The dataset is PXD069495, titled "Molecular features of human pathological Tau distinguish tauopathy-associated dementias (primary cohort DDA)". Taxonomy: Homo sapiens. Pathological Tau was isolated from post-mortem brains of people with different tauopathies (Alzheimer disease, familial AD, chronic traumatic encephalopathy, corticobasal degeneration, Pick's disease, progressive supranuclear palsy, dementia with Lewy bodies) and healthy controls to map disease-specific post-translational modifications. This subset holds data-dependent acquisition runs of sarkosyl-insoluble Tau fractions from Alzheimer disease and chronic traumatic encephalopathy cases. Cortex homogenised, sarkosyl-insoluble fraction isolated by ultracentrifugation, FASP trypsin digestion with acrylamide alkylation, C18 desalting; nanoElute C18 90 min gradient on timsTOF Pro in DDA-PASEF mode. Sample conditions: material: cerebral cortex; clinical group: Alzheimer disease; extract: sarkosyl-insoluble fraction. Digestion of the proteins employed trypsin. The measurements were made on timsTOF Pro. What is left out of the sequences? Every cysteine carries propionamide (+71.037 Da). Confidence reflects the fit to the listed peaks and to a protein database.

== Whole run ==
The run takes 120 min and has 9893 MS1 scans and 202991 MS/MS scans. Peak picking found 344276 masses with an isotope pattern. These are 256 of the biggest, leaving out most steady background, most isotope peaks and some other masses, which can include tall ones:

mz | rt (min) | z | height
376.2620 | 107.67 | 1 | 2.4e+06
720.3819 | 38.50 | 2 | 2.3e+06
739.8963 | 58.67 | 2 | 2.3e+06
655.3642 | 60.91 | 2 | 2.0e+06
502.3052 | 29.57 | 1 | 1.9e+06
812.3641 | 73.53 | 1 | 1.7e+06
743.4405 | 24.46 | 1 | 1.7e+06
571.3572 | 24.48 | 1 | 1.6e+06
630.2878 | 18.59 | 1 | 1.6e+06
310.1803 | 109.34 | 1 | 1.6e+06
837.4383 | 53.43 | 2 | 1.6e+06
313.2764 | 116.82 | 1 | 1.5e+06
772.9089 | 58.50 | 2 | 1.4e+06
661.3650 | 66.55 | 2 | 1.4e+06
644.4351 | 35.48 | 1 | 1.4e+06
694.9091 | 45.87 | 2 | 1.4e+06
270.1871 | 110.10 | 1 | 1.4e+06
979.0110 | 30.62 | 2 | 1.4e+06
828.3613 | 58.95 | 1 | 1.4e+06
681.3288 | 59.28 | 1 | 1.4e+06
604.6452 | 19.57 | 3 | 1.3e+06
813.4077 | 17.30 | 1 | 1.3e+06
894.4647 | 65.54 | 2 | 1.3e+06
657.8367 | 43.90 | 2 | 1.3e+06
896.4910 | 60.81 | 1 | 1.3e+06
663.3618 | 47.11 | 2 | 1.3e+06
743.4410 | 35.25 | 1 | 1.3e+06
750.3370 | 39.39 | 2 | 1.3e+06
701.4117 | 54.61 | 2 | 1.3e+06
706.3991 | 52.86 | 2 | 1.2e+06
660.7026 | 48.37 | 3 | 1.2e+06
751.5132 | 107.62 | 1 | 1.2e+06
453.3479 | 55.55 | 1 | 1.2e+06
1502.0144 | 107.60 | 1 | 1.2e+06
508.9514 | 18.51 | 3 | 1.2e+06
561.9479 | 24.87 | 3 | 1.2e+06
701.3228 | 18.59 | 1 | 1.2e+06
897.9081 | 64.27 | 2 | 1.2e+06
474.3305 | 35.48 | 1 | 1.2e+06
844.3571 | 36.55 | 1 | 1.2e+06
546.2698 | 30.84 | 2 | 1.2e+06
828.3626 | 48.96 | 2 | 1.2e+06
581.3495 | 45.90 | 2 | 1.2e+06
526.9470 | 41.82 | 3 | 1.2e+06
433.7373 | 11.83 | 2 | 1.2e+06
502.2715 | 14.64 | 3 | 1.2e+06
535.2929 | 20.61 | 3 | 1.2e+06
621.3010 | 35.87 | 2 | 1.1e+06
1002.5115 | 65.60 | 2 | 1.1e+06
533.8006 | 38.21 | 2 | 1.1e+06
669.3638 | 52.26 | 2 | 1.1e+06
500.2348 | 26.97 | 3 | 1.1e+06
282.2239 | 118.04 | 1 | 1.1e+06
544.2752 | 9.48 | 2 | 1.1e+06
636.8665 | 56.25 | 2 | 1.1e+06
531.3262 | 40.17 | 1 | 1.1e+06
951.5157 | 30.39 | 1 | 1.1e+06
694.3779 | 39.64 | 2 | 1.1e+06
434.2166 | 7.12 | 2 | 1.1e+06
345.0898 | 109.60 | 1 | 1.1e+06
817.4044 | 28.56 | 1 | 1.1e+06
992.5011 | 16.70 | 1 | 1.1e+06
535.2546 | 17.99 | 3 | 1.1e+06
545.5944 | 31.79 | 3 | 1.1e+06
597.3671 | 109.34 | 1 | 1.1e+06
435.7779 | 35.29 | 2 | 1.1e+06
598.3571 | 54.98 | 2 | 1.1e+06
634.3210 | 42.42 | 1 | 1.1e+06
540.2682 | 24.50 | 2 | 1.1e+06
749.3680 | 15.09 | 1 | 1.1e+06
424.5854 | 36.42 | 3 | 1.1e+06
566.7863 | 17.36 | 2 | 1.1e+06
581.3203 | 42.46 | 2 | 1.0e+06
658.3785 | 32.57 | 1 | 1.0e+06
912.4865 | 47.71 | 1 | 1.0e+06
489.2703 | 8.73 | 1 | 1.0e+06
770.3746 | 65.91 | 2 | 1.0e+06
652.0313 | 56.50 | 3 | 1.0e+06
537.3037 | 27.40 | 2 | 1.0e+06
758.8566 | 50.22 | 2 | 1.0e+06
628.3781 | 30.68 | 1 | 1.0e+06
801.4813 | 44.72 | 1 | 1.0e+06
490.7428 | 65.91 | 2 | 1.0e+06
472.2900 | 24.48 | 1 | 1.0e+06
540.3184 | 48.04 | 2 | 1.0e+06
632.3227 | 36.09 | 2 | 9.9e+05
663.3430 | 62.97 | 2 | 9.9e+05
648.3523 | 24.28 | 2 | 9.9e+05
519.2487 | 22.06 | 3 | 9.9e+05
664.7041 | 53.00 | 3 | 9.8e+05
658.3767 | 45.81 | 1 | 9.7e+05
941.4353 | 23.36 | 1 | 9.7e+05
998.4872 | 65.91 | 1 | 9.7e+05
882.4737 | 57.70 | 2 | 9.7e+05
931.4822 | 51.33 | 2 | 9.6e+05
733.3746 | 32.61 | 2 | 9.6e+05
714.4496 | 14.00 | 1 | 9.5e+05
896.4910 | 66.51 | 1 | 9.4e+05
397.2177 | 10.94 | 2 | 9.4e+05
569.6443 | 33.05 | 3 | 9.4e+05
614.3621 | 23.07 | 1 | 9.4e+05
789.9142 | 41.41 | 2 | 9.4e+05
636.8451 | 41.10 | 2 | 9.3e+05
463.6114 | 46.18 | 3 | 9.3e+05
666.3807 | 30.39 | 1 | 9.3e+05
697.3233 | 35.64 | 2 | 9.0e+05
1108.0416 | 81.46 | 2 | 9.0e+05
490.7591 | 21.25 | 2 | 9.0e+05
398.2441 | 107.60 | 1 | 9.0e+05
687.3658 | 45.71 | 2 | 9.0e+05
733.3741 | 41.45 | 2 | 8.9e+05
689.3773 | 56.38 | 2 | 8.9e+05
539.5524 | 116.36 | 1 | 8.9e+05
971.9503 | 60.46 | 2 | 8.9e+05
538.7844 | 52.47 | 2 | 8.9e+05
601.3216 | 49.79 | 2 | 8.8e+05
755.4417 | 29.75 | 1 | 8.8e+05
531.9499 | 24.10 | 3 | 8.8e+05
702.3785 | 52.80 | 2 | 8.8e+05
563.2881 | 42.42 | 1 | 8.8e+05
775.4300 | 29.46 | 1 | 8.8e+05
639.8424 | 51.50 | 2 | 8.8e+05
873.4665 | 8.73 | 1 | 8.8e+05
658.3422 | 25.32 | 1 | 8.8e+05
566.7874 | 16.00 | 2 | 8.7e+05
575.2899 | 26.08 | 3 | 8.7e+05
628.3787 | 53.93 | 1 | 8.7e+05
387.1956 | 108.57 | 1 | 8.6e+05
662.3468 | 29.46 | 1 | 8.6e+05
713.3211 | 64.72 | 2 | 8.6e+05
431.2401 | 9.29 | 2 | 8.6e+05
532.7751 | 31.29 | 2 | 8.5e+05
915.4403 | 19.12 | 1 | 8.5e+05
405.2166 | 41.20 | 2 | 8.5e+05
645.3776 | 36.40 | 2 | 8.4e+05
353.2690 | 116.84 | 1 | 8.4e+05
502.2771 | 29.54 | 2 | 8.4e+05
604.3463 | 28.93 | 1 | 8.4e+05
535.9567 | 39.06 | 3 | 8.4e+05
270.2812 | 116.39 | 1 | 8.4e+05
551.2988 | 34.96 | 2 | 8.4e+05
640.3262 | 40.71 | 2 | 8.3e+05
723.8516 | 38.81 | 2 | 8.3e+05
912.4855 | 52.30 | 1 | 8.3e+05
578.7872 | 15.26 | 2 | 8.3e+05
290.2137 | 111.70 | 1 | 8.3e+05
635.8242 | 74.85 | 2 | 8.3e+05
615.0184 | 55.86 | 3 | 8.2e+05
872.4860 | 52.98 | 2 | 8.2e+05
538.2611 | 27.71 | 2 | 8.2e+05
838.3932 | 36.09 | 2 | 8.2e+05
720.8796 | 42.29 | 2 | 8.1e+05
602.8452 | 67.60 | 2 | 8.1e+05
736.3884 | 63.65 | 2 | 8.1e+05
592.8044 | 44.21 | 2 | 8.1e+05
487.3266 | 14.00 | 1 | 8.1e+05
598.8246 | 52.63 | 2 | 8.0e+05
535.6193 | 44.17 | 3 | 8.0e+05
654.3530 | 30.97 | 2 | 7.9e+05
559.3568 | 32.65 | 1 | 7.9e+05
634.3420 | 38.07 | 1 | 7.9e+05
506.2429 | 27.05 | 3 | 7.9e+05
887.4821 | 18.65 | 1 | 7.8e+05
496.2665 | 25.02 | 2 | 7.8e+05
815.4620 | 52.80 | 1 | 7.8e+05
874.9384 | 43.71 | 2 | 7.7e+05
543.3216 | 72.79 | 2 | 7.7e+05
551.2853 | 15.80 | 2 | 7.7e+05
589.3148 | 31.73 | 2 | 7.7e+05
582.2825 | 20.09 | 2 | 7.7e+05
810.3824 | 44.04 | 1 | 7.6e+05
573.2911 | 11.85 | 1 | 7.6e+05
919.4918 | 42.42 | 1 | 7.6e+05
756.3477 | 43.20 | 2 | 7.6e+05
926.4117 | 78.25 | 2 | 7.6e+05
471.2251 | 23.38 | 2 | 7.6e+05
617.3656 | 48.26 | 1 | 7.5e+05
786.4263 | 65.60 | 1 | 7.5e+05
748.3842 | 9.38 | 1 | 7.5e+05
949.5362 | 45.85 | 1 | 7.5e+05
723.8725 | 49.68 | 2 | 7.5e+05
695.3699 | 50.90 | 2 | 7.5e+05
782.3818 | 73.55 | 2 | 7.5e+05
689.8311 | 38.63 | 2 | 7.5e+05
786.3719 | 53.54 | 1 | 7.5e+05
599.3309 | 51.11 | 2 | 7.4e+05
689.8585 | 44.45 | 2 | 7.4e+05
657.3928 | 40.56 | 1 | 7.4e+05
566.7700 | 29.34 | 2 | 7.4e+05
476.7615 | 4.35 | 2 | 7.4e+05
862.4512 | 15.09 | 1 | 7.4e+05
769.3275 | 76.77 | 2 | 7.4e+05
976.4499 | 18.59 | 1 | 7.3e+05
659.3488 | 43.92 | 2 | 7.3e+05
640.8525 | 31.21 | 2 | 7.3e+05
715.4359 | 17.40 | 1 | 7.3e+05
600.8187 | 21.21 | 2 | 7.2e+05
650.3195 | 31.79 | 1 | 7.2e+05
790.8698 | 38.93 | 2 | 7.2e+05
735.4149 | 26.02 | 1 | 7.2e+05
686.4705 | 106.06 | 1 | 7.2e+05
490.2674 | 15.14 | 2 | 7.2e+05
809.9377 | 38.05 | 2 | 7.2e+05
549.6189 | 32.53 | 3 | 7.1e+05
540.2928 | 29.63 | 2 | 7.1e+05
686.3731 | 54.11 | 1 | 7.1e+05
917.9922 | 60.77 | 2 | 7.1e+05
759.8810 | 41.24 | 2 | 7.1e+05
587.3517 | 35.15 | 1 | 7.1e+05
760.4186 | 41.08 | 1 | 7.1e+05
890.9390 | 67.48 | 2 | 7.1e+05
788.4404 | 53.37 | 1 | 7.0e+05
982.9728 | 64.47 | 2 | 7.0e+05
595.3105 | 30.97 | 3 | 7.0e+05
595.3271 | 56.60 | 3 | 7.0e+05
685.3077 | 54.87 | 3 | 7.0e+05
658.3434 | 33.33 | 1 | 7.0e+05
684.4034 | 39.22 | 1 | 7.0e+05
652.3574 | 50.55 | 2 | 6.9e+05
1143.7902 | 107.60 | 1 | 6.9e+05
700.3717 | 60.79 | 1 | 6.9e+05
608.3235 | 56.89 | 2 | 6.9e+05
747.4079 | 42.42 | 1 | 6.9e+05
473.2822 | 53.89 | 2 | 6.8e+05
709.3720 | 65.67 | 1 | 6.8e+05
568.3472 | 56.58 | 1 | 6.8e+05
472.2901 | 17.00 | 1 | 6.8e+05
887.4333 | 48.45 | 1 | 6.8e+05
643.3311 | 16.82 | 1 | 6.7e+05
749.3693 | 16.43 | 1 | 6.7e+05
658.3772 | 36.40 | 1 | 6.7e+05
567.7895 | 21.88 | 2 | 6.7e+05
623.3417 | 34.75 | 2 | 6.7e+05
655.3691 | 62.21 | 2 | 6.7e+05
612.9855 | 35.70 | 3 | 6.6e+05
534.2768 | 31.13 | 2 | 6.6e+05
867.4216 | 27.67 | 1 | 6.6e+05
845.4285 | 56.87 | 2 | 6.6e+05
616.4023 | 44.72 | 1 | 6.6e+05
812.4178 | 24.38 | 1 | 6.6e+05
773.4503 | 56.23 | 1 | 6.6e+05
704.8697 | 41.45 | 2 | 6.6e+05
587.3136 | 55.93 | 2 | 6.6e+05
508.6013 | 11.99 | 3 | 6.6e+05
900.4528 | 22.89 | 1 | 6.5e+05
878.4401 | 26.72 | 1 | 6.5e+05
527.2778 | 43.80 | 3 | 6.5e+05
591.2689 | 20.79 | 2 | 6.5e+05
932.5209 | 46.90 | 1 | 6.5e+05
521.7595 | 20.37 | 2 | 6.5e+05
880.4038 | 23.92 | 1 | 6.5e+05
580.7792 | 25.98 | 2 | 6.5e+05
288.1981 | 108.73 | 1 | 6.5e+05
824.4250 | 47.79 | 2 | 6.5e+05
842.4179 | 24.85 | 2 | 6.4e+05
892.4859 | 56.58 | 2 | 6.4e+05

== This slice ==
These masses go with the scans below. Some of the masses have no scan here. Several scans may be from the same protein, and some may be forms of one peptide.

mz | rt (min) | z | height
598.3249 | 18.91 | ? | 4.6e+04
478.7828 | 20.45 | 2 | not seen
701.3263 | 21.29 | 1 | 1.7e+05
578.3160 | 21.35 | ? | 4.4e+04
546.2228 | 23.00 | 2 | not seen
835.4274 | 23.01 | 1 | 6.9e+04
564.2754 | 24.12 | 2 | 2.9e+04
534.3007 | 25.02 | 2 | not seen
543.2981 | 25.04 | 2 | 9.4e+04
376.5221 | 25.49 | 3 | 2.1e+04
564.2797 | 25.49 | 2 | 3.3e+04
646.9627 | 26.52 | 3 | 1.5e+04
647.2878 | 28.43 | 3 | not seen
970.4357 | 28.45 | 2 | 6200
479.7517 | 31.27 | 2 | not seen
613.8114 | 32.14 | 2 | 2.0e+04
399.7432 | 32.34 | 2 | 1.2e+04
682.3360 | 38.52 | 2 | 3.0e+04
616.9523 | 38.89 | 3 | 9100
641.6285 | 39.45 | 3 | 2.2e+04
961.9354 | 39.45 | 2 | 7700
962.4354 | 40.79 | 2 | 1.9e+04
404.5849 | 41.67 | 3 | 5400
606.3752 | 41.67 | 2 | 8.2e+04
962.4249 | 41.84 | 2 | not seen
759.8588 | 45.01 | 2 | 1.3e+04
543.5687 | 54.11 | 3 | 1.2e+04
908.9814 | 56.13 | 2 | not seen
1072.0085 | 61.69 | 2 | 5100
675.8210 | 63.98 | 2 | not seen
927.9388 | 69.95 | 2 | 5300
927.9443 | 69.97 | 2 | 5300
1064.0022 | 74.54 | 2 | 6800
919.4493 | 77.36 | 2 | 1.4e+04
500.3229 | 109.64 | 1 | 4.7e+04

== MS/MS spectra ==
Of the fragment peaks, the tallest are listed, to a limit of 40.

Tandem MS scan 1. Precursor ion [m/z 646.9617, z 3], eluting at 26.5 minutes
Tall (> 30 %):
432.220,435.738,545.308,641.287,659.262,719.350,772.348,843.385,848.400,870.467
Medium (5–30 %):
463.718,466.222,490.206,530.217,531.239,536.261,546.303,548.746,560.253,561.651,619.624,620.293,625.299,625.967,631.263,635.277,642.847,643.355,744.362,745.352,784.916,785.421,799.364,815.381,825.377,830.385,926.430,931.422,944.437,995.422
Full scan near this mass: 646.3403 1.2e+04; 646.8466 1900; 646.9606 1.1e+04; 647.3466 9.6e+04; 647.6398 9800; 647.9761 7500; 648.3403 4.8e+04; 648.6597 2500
Fragment assignments: y4 = 432.22; y5 = 545.31; y6 = 719.35; y7 = 848.40; y8 = 995.42; y9++ = 548.75; b4 = 530.22; b5 = 659.26; b6 = 772.35; b7 = 843.39; b8 = 944.44; y7-H2O = 830.39; b7-H2O = 825.38; b8-H2O = 926.43; b8-H2O++ = 463.72; precursor-NH3+++ = 641.29
Interpretation: EREDEIATM[Oxidation]ECINNGK - 0.99
From: 4-trimethylaminobutyraldehyde dehydrogenase (ALDH9A1, P49189)

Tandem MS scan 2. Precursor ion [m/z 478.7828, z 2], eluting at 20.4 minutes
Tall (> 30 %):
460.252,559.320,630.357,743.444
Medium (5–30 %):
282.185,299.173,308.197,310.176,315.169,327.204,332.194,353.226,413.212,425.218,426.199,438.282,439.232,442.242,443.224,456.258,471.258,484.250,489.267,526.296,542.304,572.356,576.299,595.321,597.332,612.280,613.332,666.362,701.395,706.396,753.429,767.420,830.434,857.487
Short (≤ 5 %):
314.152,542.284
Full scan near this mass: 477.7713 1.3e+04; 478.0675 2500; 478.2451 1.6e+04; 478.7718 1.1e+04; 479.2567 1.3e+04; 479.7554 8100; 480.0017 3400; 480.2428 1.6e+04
Fragment assignments: y3 = 332.19; y4 = 460.25; y5 = 559.32; y6 = 630.36; y7 = 743.44; y8 = 857.49; b3 = 327.20; y3-NH3 = 315.17; y4-H2O = 442.24; y4-NH3 = 443.22; y6-NH3 = 613.33; b3-NH3 = 310.18; internal NLA = 299.17
Interpretation: VNLAVQNAK - 0.99
From: 4-trimethylaminobutyraldehyde dehydrogenase (ALDH9A1, P49189)

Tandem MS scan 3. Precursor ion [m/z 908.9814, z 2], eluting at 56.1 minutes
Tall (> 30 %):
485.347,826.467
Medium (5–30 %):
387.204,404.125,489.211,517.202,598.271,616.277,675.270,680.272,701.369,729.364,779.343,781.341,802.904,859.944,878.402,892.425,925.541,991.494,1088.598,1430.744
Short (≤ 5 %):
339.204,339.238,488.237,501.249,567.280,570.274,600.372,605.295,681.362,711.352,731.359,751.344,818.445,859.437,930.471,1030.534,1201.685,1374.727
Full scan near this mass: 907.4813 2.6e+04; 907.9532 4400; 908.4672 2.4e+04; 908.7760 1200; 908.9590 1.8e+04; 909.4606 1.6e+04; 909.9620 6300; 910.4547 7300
Fragment assignments: y4 = 485.35; y5 = 600.37; y7 = 826.47; y8 = 925.54; y9 = 1088.60; y10 = 1201.69; y13 = 1430.74; y14++ = 802.90; b3 = 387.20; b5 = 501.25; b6 = 616.28; b7 = 729.36; b8 = 892.43; b9 = 991.49; b6-H2O = 598.27; b7-H2O = 711.35; a7 = 701.37; internal PKL = 339.24; internal CGGD = 404.13; internal PEDPK = 567.28
Interpretation: VLCGGDIYVPEDPKLK - 0.99
From: 4-trimethylaminobutyraldehyde dehydrogenase (ALDH9A1, P49189)

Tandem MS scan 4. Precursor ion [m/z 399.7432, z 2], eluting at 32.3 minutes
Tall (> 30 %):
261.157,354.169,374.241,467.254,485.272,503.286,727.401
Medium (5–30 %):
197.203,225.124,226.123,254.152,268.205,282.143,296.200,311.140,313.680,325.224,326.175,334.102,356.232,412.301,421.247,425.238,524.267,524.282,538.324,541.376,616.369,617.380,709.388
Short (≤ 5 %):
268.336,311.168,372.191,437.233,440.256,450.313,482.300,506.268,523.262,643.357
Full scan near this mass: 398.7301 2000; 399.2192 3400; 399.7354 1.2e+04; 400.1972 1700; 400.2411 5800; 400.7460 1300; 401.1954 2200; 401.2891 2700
Fragment assignments: y3 = 261.16; y4 = 374.24; y5 = 503.29; y6 = 616.37; b3 = 296.20; b4 = 425.24; b5 = 538.32; y4-H2O = 356.23; y5-H2O = 485.27; a3 = 268.21; internal T[Dehydrated]LE = 326.18
Interpretation: VT[Dehydrated]LELGGK - 0.90
From: 4-trimethylaminobutyraldehyde dehydrogenase (ALDH9A1, P49189) (or a close relative)

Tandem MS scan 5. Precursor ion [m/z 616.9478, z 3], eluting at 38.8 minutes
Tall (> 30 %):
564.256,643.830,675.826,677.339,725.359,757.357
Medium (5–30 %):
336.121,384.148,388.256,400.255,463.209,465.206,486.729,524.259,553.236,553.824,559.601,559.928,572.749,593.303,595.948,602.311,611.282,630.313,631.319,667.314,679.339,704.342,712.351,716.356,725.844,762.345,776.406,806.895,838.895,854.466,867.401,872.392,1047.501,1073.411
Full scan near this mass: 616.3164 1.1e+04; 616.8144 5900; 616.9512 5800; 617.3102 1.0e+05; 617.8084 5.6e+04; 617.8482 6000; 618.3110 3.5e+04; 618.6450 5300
Fragment assignments: y3 = 463.21; y4 = 564.26; y5 = 677.34; y6 = 776.41; y8 = 1047.50; y8++ = 524.26; y9++ = 602.31; y10++ = 675.83; y11++ = 757.36; y12++ = 838.90; y13++ = 867.40; b3 = 336.12; b8 = 1073.41; y9-H2O++ = 593.30; y10-CH4SO++ = 643.83; y10-NH3++ = 667.31; y11-CH4SO++ = 725.36; y12-CH4SO++ = 806.90
Interpretation: DGYYM[Oxidation]RPCVLTNCR - 0.99
From: 4-trimethylaminobutyraldehyde dehydrogenase (ALDH9A1, P49189)

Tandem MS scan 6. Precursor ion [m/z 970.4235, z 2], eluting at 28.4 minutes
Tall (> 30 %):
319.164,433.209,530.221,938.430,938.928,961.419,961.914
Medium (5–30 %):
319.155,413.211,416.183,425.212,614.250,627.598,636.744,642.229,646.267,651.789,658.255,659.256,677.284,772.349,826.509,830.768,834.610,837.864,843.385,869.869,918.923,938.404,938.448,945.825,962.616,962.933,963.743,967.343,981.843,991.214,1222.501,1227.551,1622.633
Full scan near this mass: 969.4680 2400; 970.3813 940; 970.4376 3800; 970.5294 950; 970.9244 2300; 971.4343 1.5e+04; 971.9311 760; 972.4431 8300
Fragment assignments: no ion series assigned
Interpretation: unknown

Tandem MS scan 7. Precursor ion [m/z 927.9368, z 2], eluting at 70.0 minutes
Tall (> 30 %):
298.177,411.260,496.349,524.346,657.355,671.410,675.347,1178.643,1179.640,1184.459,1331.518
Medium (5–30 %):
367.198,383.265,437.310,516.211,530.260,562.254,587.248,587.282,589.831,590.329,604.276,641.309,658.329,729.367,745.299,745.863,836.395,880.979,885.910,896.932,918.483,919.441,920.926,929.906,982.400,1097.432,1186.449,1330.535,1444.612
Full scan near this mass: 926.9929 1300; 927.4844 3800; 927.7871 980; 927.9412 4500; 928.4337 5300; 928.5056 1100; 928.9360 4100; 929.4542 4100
Fragment assignments: y8 = 982.40; y9 = 1097.43; y10 = 1184.46; y11 = 1331.52; y12 = 1444.61; b3 = 298.18; b4 = 411.26; b5 = 524.35; b6 = 671.41; a4 = 383.27; a5 = 496.35
Interpretation: SPLIIFSDCDM[Oxidation]NN[Deamidated]AVK - 0.45 or SPLIIFSDCDM[Oxidation]N[Deamidated]NAVK - 0.40 or something unlisted - 0.15
From: 4-trimethylaminobutyraldehyde dehydrogenase (ALDH9A1, P49189)

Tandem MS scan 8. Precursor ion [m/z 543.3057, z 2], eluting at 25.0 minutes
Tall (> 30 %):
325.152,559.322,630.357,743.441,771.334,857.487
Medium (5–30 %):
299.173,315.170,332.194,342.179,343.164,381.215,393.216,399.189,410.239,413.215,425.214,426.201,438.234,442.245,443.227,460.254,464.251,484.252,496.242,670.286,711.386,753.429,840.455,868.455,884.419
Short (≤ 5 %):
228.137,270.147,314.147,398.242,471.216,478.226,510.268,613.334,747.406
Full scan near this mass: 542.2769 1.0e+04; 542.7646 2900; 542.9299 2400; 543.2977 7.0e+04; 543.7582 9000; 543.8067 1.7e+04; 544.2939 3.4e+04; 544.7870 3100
Against scan 2, this peptide measures about 129.05 Da heavier. Shared peaks include that scan's y3, y4, y5, y6, y7 and y8.
Fragment assignments: y3 = 332.19; y4 = 460.25; y5 = 559.32; y6 = 630.36; y7 = 743.44; y8 = 857.49; b3 = 343.16; b8 = 868.46; y4-H2O = 442.25; y4-NH3 = 443.23; y6-NH3 = 613.33; y8-NH3 = 840.46; b3-H2O = 325.15; b4-H2O = 438.23; a3 = 315.17; internal NL = 228.14; internal NLA = 299.17; internal QNA = 314.15; internal VQN = 342.18; internal VNLA = 398.24; internal AVQN = 413.22
Interpretation: EVNLAVQNAK - 0.99
From: 4-trimethylaminobutyraldehyde dehydrogenase (ALDH9A1, P49189)

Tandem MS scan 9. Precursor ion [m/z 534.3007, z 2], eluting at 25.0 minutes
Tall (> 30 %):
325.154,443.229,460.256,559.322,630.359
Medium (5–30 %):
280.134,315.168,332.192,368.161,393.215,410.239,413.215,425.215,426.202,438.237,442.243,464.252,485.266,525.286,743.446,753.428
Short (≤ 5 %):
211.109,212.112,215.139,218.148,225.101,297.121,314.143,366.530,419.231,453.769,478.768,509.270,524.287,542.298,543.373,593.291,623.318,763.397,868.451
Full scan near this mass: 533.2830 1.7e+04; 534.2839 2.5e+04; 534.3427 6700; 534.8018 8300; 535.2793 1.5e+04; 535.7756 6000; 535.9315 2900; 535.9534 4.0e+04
Against scan 8, the neutral mass is about 18.01 Da lighter. The peaks in common include that scan's y3, y4, y5, y6 and y7. Shifted by that mass: that scan's b3 to 325.15.
Fragment assignments: y2 = 218.15; y3 = 332.19; y4 = 460.26; y5 = 559.32; y6 = 630.36; y7 = 743.45; b2 = 211.11; b3 = 325.15; b4 = 438.24; b5 = 509.27; y3-NH3 = 315.17; y4-H2O = 442.24; y4-NH3 = 443.23; y5-NH3 = 542.30; a4 = 410.24; precursor-H2O++ = 525.29; internal AVQN = 413.22
Interpretation: [Glu->pyro-Glu]-EVNLAVQNAK - 0.75 or something unlisted - 0.25
From: 4-trimethylaminobutyraldehyde dehydrogenase (ALDH9A1, P49189), if the peptide is right

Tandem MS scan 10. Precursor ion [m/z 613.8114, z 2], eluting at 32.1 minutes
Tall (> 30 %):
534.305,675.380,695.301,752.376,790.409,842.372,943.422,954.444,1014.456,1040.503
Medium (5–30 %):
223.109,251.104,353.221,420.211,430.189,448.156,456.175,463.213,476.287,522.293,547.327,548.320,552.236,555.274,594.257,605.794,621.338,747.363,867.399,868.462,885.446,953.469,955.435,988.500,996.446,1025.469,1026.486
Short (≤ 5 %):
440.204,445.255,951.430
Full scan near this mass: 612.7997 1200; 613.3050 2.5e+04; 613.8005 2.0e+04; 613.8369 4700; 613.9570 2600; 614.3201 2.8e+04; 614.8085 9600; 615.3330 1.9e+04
Fragment assignments: y4 = 420.21; y5 = 594.26; y6 = 695.30; y7 = 842.37; y8 = 943.42; y9 = 1014.46; y8-H2O++ = 463.21; y9-H2O = 996.45; y10-H2O++ = 555.27
Interpretation: VIATFTCSGEK - 0.99
From: 4-trimethylaminobutyraldehyde dehydrogenase (ALDH9A1, P49189)
Likely also present: EAASDMSPYVR (2+), giving y4 = 534.31; y5 = 621.34; y6 = 752.38; y7 = 867.40; y8 = 954.44; y9 = 1025.47

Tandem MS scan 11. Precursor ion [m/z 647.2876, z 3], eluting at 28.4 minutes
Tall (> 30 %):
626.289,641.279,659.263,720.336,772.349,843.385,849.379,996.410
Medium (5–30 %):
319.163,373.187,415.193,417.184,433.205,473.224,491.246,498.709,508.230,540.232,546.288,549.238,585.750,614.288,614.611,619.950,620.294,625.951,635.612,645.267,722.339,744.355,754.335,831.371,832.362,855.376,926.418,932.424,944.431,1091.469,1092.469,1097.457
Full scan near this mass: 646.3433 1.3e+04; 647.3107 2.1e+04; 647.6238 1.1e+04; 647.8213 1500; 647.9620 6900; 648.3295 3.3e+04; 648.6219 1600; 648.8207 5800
Compared with scan 1, the neutral mass is about 0.98 Da heavier. Recurring here: scan 1's b5, b6, b7 and b8. Shifted by that mass: that scan's y4 to 433.21, y5 to 546.29, y6 to 720.34, y7 to 849.38, y8 to 996.41.
Fragment assignments: y3 = 319.16; y4 = 433.21; y5 = 546.29; y6 = 720.34; y7 = 849.38; y8 = 996.41; y8++ = 498.71; y9 = 1097.46; y9++ = 549.24; b3 = 415.19; b5 = 659.26; b6 = 772.35; b7 = 843.39; b8 = 944.43; b9 = 1091.47; b12++ = 754.34; y7-H2O = 831.37; y7-NH3 = 832.36; y9-H2O++ = 540.23; b8-H2O = 926.42; a6 = 744.36; precursor-CH4SO+++ = 625.95; precursor-H2O+++ = 641.28; precursor-CH4SO+++ isotope = 626.29; b9 isotope = 1092.47
Interpretation: EREDEIATM[Oxidation]ECINN[Deamidated]GK - 0.95
From: 4-trimethylaminobutyraldehyde dehydrogenase (ALDH9A1, P49189)

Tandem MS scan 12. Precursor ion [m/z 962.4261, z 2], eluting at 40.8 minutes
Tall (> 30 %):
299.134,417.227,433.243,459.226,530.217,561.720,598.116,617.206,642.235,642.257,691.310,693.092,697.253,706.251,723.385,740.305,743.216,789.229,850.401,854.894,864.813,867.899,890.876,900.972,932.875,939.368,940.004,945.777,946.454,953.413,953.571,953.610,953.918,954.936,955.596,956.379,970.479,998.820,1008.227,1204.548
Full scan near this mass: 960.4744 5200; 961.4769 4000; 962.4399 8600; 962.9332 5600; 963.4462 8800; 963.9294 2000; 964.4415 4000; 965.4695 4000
Fragment assignments: no ion series assigned
Interpretation: no peptide assigned

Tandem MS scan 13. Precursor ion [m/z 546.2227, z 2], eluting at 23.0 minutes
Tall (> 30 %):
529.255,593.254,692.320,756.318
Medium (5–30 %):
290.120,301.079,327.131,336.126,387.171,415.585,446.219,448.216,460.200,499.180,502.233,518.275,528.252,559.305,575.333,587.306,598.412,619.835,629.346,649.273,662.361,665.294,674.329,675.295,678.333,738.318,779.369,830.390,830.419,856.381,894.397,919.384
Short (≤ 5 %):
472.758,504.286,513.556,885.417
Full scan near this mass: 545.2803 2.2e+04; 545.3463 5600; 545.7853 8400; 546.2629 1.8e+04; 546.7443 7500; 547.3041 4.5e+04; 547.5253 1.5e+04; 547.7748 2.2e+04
Fragment assignments: y2 = 290.12; y3 = 446.22; y4 = 593.25; y5 = 756.32; y6 = 919.38; y6++ = 460.20; b3 = 336.13; b4 = 499.18; y4-CH4SO = 529.26; y5-CH4SO = 692.32; b6-CH4SO = 738.32
Interpretation: DGYYM[Oxidation]RPC - 0.98
From: 4-trimethylaminobutyraldehyde dehydrogenase (ALDH9A1, P49189)

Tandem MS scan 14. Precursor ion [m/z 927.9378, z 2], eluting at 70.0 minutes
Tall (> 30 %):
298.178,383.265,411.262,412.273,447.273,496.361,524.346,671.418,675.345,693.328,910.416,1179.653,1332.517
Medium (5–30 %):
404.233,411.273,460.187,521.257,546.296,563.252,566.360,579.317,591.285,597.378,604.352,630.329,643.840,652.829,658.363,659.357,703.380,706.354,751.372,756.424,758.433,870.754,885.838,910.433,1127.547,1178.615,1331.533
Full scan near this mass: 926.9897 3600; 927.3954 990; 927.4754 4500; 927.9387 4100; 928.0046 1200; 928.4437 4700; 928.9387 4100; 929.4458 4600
Fragment assignments: y5 = 546.30; y6 = 693.33; y11 = 1331.53; b3 = 298.18; b4 = 411.26; b5 = 524.35; b6 = 671.42; a4 = 383.27
Interpretation: SPLIIFSDCDM[Oxidation]NN[Deamidated]AVK - 0.30 or SPLIIFSDCDM[Oxidation]N[Deamidated]NAVK - 0.30 or something unlisted - 0.40
From: 4-trimethylaminobutyraldehyde dehydrogenase (ALDH9A1, P49189), if the peptide is right

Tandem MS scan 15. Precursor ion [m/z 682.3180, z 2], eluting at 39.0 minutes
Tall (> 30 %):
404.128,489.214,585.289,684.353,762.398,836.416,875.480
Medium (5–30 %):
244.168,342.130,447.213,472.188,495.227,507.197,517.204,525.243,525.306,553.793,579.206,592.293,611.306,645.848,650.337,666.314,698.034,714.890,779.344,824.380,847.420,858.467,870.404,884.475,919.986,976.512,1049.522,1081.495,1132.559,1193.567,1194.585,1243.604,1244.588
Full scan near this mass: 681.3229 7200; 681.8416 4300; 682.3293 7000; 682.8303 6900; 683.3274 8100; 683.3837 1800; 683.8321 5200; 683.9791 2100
Fragment assignments: y2 = 244.17; y5 = 585.29; y6 = 684.35; y7 = 847.42; y10 = 1132.56; b4 = 404.13; b5 = 517.20; b7 = 779.34; a5 = 489.21; internal PED = 342.13
Interpretation: CGGDIYVPEDPK - 0.99
From: 4-trimethylaminobutyraldehyde dehydrogenase (ALDH9A1, P49189)

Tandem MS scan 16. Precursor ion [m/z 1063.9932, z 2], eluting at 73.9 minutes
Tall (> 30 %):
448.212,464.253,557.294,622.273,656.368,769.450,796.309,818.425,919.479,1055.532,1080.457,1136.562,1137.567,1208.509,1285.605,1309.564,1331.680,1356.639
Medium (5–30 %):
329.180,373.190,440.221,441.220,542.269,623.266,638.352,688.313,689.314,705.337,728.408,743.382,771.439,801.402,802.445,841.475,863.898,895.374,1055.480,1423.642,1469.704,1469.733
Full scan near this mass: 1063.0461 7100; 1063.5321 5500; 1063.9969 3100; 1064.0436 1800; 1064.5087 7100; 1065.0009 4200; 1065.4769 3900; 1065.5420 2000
Fragment assignments: y4 = 448.21; y5 = 622.27; y6 = 796.31; y7 = 895.37; y9 = 1080.46; y10 = 1208.51; y11 = 1309.56; b4 = 373.19; b7 = 705.34; b8 = 818.43; b9 = 919.48; b13 = 1331.68; b7-NH3 = 688.31; b8-NH3 = 801.40; precursor-NH3++ = 1055.48
Interpretation: GALMANFLTQGQVCCN[Deamidated]GTR - 0.90
From: 4-trimethylaminobutyraldehyde dehydrogenase (ALDH9A1, P49189)

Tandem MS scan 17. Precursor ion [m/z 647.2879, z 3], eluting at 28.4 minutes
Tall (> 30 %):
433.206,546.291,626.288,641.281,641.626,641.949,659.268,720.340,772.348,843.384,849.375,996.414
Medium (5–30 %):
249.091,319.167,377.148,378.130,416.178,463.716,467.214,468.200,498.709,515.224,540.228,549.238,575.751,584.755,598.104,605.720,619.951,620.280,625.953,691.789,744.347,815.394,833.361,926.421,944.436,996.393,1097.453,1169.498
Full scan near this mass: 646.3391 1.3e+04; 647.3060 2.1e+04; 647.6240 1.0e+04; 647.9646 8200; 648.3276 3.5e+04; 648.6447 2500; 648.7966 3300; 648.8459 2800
Same precursor as scan 11 and at about the same time. Shared peaks include scan 11's y4, y5, y6, y7, y8, y8++, y9 and y9++.
Fragment assignments: y3 = 319.17; y4 = 433.21; y5 = 546.29; y6 = 720.34; y7 = 849.38; y8 = 996.41; y8++ = 498.71; y9 = 1097.45; y9++ = 549.24; y10++ = 584.76; b5 = 659.27; b6 = 772.35; b7 = 843.38; b8 = 944.44; y4-NH3 = 416.18; y9-H2O++ = 540.23; y10-H2O++ = 575.75; b8-H2O = 926.42; b8-H2O++ = 463.72; a7 = 815.39; precursor-CH4SO+++ = 625.95; precursor-H2O+++ = 641.28; internal TM[Oxidation] = 249.09
Interpretation: EREDEIATM[Oxidation]ECINN[Deamidated]GK - 0.90
From: 4-trimethylaminobutyraldehyde dehydrogenase (ALDH9A1, P49189)

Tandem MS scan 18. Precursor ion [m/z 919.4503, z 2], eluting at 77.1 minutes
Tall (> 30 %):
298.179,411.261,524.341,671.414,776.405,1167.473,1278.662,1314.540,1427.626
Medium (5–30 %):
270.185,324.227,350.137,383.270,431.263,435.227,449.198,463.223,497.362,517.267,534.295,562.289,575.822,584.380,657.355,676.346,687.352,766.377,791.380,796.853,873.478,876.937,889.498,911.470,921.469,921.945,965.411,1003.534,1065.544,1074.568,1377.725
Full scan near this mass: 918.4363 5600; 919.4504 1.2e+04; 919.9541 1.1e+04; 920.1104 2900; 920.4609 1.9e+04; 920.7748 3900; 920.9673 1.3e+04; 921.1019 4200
Fragment assignments: y4 = 431.26; y6 = 676.35; y7 = 791.38; y8 = 965.41; y10 = 1167.47; y11 = 1314.54; y12 = 1427.63; b3 = 298.18; b4 = 411.26; b5 = 524.34; b6 = 671.41; b8 = 873.48; a3 = 270.19; internal PLI = 324.23; internal FSD = 350.14; internal IFSD = 463.22; internal PLIIF = 584.38
Interpretation: SPLIIFSDCDMNNAVK - 0.99
From: 4-trimethylaminobutyraldehyde dehydrogenase (ALDH9A1, P49189)

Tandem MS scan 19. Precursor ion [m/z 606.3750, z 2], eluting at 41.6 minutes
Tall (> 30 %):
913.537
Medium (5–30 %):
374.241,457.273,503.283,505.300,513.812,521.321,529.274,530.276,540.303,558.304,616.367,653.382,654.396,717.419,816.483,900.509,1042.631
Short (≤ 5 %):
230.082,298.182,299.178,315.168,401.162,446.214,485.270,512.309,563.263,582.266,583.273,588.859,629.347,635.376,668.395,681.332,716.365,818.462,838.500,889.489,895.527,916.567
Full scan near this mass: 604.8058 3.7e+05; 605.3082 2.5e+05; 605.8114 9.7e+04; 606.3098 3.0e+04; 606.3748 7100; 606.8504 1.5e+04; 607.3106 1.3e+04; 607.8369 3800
Relative to scan 4, the neutral mass is about 413.26 Da heavier. Shared peaks include that scan's y4, y5 and y6. Moved by the same mass: scan 4's b4 to 838.50 (b8 here).
Fragment assignments: y4 = 374.24; y5 = 503.28; y6 = 616.37; y7 = 717.42; y8 = 816.48; y9 = 913.54; y9++ = 457.27; y10++ = 521.32; b8 = 838.50; y5-H2O = 485.27; y9-H2O = 895.53; y10-H2O++ = 512.31; internal PVTLE = 540.30
Interpretation: GIKPVTLELGGK - 0.99
From: 4-trimethylaminobutyraldehyde dehydrogenase (ALDH9A1, P49189)

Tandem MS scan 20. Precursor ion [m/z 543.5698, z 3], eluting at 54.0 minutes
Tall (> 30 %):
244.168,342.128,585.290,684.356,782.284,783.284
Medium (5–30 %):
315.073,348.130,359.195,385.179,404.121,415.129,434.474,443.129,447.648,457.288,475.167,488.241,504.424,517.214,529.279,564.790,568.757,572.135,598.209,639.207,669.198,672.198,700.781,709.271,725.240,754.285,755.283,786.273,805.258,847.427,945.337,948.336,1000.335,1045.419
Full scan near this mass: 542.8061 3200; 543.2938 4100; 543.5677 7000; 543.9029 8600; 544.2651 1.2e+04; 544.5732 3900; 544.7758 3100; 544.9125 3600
Relative to scan 15, this peptide measures about 265.07 Da heavier. Recurring here: that scan's y2, y5, y6 and y7. Shifted by that mass: scan 15's b4 to 669.20 (b6 here), b5 to 782.28 (b7 here).
Fragment assignments: y2 = 244.17; y3 = 359.20; y4 = 488.24; y5 = 585.29; y6 = 684.36; y7 = 847.43; b6 = 669.20; b7 = 782.28; b8 = 945.34; a7 = 754.29
Interpretation: VLCGGDIYVPEDPK with an iron(III) ion in place of three protons (+52.911 Da) (unlocalised) - 0.90
From: 4-trimethylaminobutyraldehyde dehydrogenase (ALDH9A1, P49189)

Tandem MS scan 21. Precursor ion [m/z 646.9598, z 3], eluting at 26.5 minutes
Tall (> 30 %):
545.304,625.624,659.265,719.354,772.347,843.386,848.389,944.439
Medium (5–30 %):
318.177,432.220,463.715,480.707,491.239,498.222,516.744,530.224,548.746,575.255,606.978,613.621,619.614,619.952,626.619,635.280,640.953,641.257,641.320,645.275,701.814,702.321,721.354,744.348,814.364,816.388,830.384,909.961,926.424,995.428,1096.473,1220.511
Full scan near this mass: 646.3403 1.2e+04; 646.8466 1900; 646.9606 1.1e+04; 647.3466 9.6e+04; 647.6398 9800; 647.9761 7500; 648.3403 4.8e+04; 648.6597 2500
Same precursor as scan 1 and at about the same time. Recurring here: scan 1's b7, b8, y4, y5, y6, y7, y8 and y9++.
Fragment assignments: y3 = 318.18; y4 = 432.22; y5 = 545.30; y6 = 719.35; y7 = 848.39; y8 = 995.43; y8++ = 498.22; y9 = 1096.47; y9++ = 548.75; b4 = 530.22; b5 = 659.27; b6 = 772.35; b7 = 843.39; b8 = 944.44; b10 = 1220.51; y6-NH3 = 702.32; y7-H2O = 830.38; y9-CH4SO++ = 516.74; y10-H2O++ = 575.26; b5-H2O = 641.26; b8-H2O = 926.42; b8-H2O++ = 463.72; a6 = 744.35; precursor-CH4SO+++ = 625.62; precursor-H2O+++ = 640.95
Interpretation: EREDEIATM[Oxidation]ECINNGK - 0.99
From: 4-trimethylaminobutyraldehyde dehydrogenase (ALDH9A1, P49189)

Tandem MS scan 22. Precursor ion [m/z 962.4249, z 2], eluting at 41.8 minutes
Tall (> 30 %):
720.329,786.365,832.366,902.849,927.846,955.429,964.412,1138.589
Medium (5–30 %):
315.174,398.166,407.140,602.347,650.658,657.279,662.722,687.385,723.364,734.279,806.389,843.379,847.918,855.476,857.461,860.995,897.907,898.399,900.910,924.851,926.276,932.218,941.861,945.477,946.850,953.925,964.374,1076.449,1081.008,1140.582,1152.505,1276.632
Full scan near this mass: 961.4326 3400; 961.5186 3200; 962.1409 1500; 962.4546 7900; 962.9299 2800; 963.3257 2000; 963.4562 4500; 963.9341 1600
Fragment assignments: no ion series assigned
Interpretation: none found

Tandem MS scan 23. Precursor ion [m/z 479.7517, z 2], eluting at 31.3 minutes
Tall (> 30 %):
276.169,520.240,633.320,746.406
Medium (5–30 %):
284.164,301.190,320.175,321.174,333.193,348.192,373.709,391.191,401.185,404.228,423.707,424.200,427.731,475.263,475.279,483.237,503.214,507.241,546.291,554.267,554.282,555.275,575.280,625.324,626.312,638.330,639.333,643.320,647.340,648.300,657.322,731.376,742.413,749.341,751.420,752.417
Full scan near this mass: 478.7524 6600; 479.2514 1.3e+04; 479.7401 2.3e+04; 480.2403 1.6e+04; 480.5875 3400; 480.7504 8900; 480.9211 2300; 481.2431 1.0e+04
Fragment assignments: y2 = 276.17; y3 = 391.19; y4 = 520.24; y5 = 633.32; y6 = 746.41; y6++ = 373.71; y4-NH3 = 503.21
Interpretation: DPLLEDTR - 0.99
From: 4-trimethylaminobutyraldehyde dehydrogenase (ALDH9A1, P49189)

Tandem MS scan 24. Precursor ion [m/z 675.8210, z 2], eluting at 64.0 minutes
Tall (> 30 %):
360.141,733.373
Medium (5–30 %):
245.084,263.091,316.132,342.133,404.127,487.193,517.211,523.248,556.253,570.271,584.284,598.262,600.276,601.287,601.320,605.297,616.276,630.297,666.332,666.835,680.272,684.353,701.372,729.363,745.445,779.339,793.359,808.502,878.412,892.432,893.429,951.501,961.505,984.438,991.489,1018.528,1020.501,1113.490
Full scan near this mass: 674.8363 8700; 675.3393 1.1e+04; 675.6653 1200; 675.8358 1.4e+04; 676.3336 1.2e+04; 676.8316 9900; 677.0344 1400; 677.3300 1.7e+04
Against scan 3, the neutral mass is about 466.32 Da lighter. Shared peaks include that scan's b6, b7, b8 and b9. Moved by the same mass: that scan's y7 to 360.14 (y3 here).
Fragment assignments: y2 = 263.09; y3 = 360.14; b6 = 616.28; b7 = 729.36; b8 = 892.43; b9 = 991.49; y3-H2O = 342.13; b6-H2O = 598.26; a7 = 701.37; internal CGGD = 404.13
Interpretation: VLCGGDIYVPED - 0.90
From: 4-trimethylaminobutyraldehyde dehydrogenase (ALDH9A1, P49189)

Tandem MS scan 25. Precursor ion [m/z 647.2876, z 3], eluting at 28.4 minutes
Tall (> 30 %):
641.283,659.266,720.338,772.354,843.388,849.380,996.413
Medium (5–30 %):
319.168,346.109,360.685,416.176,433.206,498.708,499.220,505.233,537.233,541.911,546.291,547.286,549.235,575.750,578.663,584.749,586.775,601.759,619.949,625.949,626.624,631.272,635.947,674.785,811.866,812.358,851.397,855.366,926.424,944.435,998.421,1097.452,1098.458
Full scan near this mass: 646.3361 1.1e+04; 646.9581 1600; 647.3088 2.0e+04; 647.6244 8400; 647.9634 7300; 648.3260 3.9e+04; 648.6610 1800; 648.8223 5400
The same precursor as scan 11 and at about the same time. The peaks in common include that scan's y4, y5, y6, y7, y8, y8++, y9 and y9++.
Fragment assignments: y4 = 433.21; y5 = 546.29; y6 = 720.34; y7 = 849.38; y8 = 996.41; y8++ = 498.71; y9 = 1097.45; y9++ = 549.24; y10++ = 584.75; b5 = 659.27; b6 = 772.35; b7 = 843.39; b8 = 944.44; y4-NH3 = 416.18; y10-H2O++ = 575.75; b8-H2O = 926.42; b9-H2O++ = 537.23; b10-H2O++ = 601.76; a5 = 631.27; precursor-CH4SO+++ = 625.95; y9 isotope = 1098.46
Interpretation: EREDEIATM[Oxidation]ECINN[Deamidated]GK - 0.95
From: 4-trimethylaminobutyraldehyde dehydrogenase (ALDH9A1, P49189)

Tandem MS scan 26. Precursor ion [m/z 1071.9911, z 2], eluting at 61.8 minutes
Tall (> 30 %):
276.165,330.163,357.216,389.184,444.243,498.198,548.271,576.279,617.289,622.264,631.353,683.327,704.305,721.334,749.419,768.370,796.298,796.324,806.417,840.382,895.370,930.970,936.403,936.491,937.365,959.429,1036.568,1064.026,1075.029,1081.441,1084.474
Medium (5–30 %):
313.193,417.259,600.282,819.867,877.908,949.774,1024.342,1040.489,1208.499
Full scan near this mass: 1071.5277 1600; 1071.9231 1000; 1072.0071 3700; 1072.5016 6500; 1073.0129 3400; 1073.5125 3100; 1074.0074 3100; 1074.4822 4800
Compared with scan 16, this peptide measures about 16.00 Da heavier. The peaks in common include scan 16's y5, y6, y7 and y10. Shifted by that mass: that scan's b4 to 389.18, b7 to 721.33.
Fragment assignments: y2 = 276.17; y5 = 622.26; y6 = 796.30; y7 = 895.37; y10 = 1208.50; y15++ = 877.91; b4 = 389.18; b7 = 721.33; b7-NH3 = 704.31
Interpretation: GALM[Oxidation]ANFLTQGQVCCN[Deamidated]GTR - 0.70 or something unlisted - 0.30
From: 4-trimethylaminobutyraldehyde dehydrogenase (ALDH9A1, P49189), if the peptide is right

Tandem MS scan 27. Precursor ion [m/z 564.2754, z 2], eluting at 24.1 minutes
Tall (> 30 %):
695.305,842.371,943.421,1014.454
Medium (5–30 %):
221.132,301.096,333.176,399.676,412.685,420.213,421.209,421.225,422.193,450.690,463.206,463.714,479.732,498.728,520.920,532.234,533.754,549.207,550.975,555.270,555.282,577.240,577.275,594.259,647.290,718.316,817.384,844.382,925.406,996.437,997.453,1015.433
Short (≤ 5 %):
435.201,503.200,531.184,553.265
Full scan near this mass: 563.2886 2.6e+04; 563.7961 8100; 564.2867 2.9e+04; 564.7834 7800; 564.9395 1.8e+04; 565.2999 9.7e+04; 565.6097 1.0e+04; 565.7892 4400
Relative to scan 10, the neutral mass is about 99.07 Da lighter. Recurring here: scan 10's y4, y5, y6, y7, y8 and y9.
Fragment assignments: y3 = 333.18; y4 = 420.21; y5 = 594.26; y6 = 695.31; y7 = 842.37; y8 = 943.42; y9 = 1014.45; y7-H2O++ = 412.69; y8-H2O = 925.41; y8-H2O++ = 463.21; y9-H2O = 996.44; y9-H2O++ = 498.73; precursor-H2O++ = 555.27; internal ATFT = 421.21
Interpretation: IATFTCSGEK - 0.99
From: 4-trimethylaminobutyraldehyde dehydrogenase (ALDH9A1, P49189)

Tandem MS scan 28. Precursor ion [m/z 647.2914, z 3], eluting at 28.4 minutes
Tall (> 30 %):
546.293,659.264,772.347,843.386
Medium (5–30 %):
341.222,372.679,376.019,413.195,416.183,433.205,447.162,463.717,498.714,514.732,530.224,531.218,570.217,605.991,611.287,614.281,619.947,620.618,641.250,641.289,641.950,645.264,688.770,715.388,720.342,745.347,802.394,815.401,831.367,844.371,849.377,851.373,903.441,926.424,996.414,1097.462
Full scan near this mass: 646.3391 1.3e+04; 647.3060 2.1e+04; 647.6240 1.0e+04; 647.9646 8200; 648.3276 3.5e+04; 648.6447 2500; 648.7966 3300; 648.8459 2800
The same precursor as scan 17 and at about the same time. Shared peaks include scan 17's b7, y4, y5, y6, y7, y8, y8++ and y9.
Fragment assignments: y4 = 433.21; y5 = 546.29; y6 = 720.34; y7 = 849.38; y8 = 996.41; y8++ = 498.71; y9 = 1097.46; y11++ = 641.29; b4 = 530.22; b5 = 659.26; b6 = 772.35; b7 = 843.39; y4-NH3 = 416.18; y7-H2O = 831.37; b5-H2O = 641.25; b7-H2O++ = 413.20; b8-H2O = 926.42; b8-H2O++ = 463.72; b11-H2O++ = 688.77
Interpretation: EREDEIATM[Oxidation]ECINN[Deamidated]GK - 0.85 or EREDEIATM[Oxidation]ECIN[Deamidated]NGK - 0.15
From: 4-trimethylaminobutyraldehyde dehydrogenase (ALDH9A1, P49189)

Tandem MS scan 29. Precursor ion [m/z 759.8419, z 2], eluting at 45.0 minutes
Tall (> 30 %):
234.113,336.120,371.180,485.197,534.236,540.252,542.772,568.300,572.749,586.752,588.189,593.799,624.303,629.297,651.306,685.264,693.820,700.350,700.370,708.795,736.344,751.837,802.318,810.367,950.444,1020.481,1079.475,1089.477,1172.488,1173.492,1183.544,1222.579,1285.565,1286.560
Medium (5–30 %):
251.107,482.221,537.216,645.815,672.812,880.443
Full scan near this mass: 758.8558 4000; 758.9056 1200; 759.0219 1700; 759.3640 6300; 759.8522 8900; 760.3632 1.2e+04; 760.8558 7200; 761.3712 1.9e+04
Relative to scan 13, the neutral mass is about 427.24 Da heavier. The peaks in common include that scan's b3. Shifted by that mass: scan 13's y4 to 1020.48 (y8 here), y5 to 1183.54 (y9 here).
Fragment assignments: y2 = 234.11; y8 = 1020.48; y9 = 1183.54; b3 = 336.12; b6 = 802.32; b8++ = 537.22; b9 = 1172.49; b9++ = 586.75; b10 = 1285.57; b11++ = 693.82; b9 isotope = 1173.49; b10 isotope = 1286.56
Interpretation: DGYYM[Oxidation]RPCVLTN - 0.99
From: 4-trimethylaminobutyraldehyde dehydrogenase (ALDH9A1, P49189)

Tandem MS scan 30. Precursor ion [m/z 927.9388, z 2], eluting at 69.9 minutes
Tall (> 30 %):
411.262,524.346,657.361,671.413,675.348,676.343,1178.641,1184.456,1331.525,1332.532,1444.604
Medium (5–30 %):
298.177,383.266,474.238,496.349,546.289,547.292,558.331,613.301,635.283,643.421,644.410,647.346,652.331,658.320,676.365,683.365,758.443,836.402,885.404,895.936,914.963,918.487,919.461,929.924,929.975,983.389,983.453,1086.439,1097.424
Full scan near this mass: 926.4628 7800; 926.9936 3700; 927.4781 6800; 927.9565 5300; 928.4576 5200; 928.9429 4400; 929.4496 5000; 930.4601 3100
Fragment assignments: y5 = 546.29; y9 = 1097.42; y10 = 1184.46; y11 = 1331.53; y12 = 1444.60; b3 = 298.18; b4 = 411.26; b5 = 524.35; b6 = 671.41; b7 = 758.44; a4 = 383.27; a5 = 496.35; a6 = 643.42; precursor-CH4SO++ = 895.94; y11 isotope = 1332.53
Interpretation: SPLIIFSDCDM[Oxidation]NN[Deamidated]AVK - 0.45 or SPLIIFSDCDM[Oxidation]N[Deamidated]NAVK - 0.40 or something unlisted - 0.15
From: 4-trimethylaminobutyraldehyde dehydrogenase (ALDH9A1, P49189)

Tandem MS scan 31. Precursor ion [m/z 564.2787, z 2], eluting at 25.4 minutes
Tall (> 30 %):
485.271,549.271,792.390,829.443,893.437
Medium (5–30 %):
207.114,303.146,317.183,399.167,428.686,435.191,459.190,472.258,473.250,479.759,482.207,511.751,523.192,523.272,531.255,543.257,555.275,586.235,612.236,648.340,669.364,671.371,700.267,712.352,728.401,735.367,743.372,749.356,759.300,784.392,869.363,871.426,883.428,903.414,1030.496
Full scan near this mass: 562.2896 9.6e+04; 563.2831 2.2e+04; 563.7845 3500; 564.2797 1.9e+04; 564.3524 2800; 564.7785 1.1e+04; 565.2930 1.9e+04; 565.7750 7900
Fragment assignments: y5 = 549.27; y6 = 648.34; y7 = 735.37; y8 = 792.39; y9 = 893.44; y4-NH3 = 435.19; y5-CH4SO = 485.27; y5-H2O = 531.26; y7-CH4SO = 671.37; y9-CH4SO = 829.44; y10-H2O++ = 511.75; a2 = 207.11; precursor-H2O++ = 555.28
Interpretation: SFTGSVPTGM[Oxidation]K - 0.90 or SFTGSVP[Oxidation]TGMK - 0.10
From: 4-trimethylaminobutyraldehyde dehydrogenase (ALDH9A1, P49189)

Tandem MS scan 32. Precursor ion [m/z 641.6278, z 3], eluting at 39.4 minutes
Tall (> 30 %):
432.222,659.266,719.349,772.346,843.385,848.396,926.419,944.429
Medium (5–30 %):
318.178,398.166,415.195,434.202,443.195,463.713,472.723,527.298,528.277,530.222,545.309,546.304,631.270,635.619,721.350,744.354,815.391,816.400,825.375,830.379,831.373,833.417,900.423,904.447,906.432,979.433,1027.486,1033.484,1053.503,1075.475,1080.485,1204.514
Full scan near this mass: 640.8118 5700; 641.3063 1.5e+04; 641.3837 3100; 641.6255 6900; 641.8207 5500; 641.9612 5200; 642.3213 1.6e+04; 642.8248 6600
Compared with scan 21, the neutral mass is about 16.00 Da lighter. Recurring here: that scan's b6, b7, b8, y3, y4, y5, y6 and y7. Shifted by that mass: that scan's b10 to 1204.51, y8 to 979.43, y9 to 1080.49.
Fragment assignments: y3 = 318.18; y4 = 432.22; y5 = 545.31; y6 = 719.35; y7 = 848.40; y8 = 979.43; y9 = 1080.49; b3 = 415.20; b4 = 530.22; b5 = 659.27; b6 = 772.35; b7 = 843.39; b8 = 944.43; b8++ = 472.72; b9 = 1075.48; b10 = 1204.51; y5-NH3 = 528.28; y7-H2O = 830.38; y7-NH3 = 831.37; b3-NH3 = 398.17; b7-H2O = 825.38; b8-H2O = 926.42; b8-H2O++ = 463.71; a5 = 631.27; a6 = 744.35; a7 = 815.39; precursor-H2O+++ = 635.62
Interpretation: EREDEIATMECINNGK - 0.99
From: 4-trimethylaminobutyraldehyde dehydrogenase (ALDH9A1, P49189)

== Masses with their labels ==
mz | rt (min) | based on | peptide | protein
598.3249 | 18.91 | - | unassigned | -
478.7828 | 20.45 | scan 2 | VNLAVQNAK | ALDH9A1
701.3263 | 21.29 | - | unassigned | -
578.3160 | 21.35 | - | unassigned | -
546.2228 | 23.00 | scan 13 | DGYYM[Oxidation]RPC | ALDH9A1
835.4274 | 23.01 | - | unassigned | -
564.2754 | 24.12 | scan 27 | IATFTCSGEK | ALDH9A1
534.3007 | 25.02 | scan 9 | [Glu->pyro-Glu]-EVNLAVQNAK (uncertain) | ALDH9A1, if the peptide is right
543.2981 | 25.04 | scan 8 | EVNLAVQNAK | ALDH9A1
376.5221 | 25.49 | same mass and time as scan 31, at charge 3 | SFTGSVPTGM[Oxidation]K (site uncertain) | ALDH9A1
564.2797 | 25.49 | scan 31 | SFTGSVPTGM[Oxidation]K (site uncertain) | ALDH9A1
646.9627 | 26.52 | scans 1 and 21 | EREDEIATM[Oxidation]ECINNGK | ALDH9A1
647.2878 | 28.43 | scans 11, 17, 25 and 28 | EREDEIATM[Oxidation]ECINN[Deamidated]GK | ALDH9A1
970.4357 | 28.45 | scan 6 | unassigned | -
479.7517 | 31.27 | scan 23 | DPLLEDTR | ALDH9A1
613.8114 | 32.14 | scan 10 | VIATFTCSGEK | ALDH9A1
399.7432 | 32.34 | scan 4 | VT[Dehydrated]LELGGK | ALDH9A1 (or a close relative)
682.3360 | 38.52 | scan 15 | CGGDIYVPEDPK | ALDH9A1
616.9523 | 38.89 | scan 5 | DGYYM[Oxidation]RPCVLTNCR | ALDH9A1
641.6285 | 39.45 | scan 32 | EREDEIATMECINNGK | ALDH9A1
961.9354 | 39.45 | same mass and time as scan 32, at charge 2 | EREDEIATMECINNGK | ALDH9A1
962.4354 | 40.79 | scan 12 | unassigned | -
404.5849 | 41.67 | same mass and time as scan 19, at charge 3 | GIKPVTLELGGK | ALDH9A1
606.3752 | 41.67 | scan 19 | GIKPVTLELGGK | ALDH9A1
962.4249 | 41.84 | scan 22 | unassigned | -
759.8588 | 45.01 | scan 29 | DGYYM[Oxidation]RPCVLTN | ALDH9A1
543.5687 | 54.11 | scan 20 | VLCGGDIYVPEDPK and an iron(III) ion in place of three protons (+52.911 Da), position not fixed by the fragments | ALDH9A1
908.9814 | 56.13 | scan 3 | VLCGGDIYVPEDPKLK | ALDH9A1
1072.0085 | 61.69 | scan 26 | GALM[Oxidation]ANFLTQGQVCCN[Deamidated]GTR (uncertain) | ALDH9A1, if the peptide is right
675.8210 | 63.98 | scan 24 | VLCGGDIYVPED | ALDH9A1
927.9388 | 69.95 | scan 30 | SPLIIFSDCDM[Oxidation]NN[Deamidated]AVK (site uncertain) | ALDH9A1
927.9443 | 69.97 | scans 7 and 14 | SPLIIFSDCDM[Oxidation]NN[Deamidated]AVK (site uncertain) | ALDH9A1
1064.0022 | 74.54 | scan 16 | GALMANFLTQGQVCCN[Deamidated]GTR | ALDH9A1
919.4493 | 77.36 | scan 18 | SPLIIFSDCDMNNAVK | ALDH9A1
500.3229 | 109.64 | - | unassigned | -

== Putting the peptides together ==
- Scans 1, 2, 3, 4, 5, 7, 8, 10, 11, 13, 15, 16, 17, 18, 19, 20, 21, 23, 24, 25, 27, 28, 29, 30, 31 and 32: 18 peptides of 4-trimethylaminobutyraldehyde dehydrogenase (ALDH9A1, P49189). These scans cover residues 39-59, 86-101, 229-239, 247-293, 319-326 and 353-382 of its 494 residues. 1 of the peptides could also come from a close relative. Scans 9, 14 and 26 may belong here too.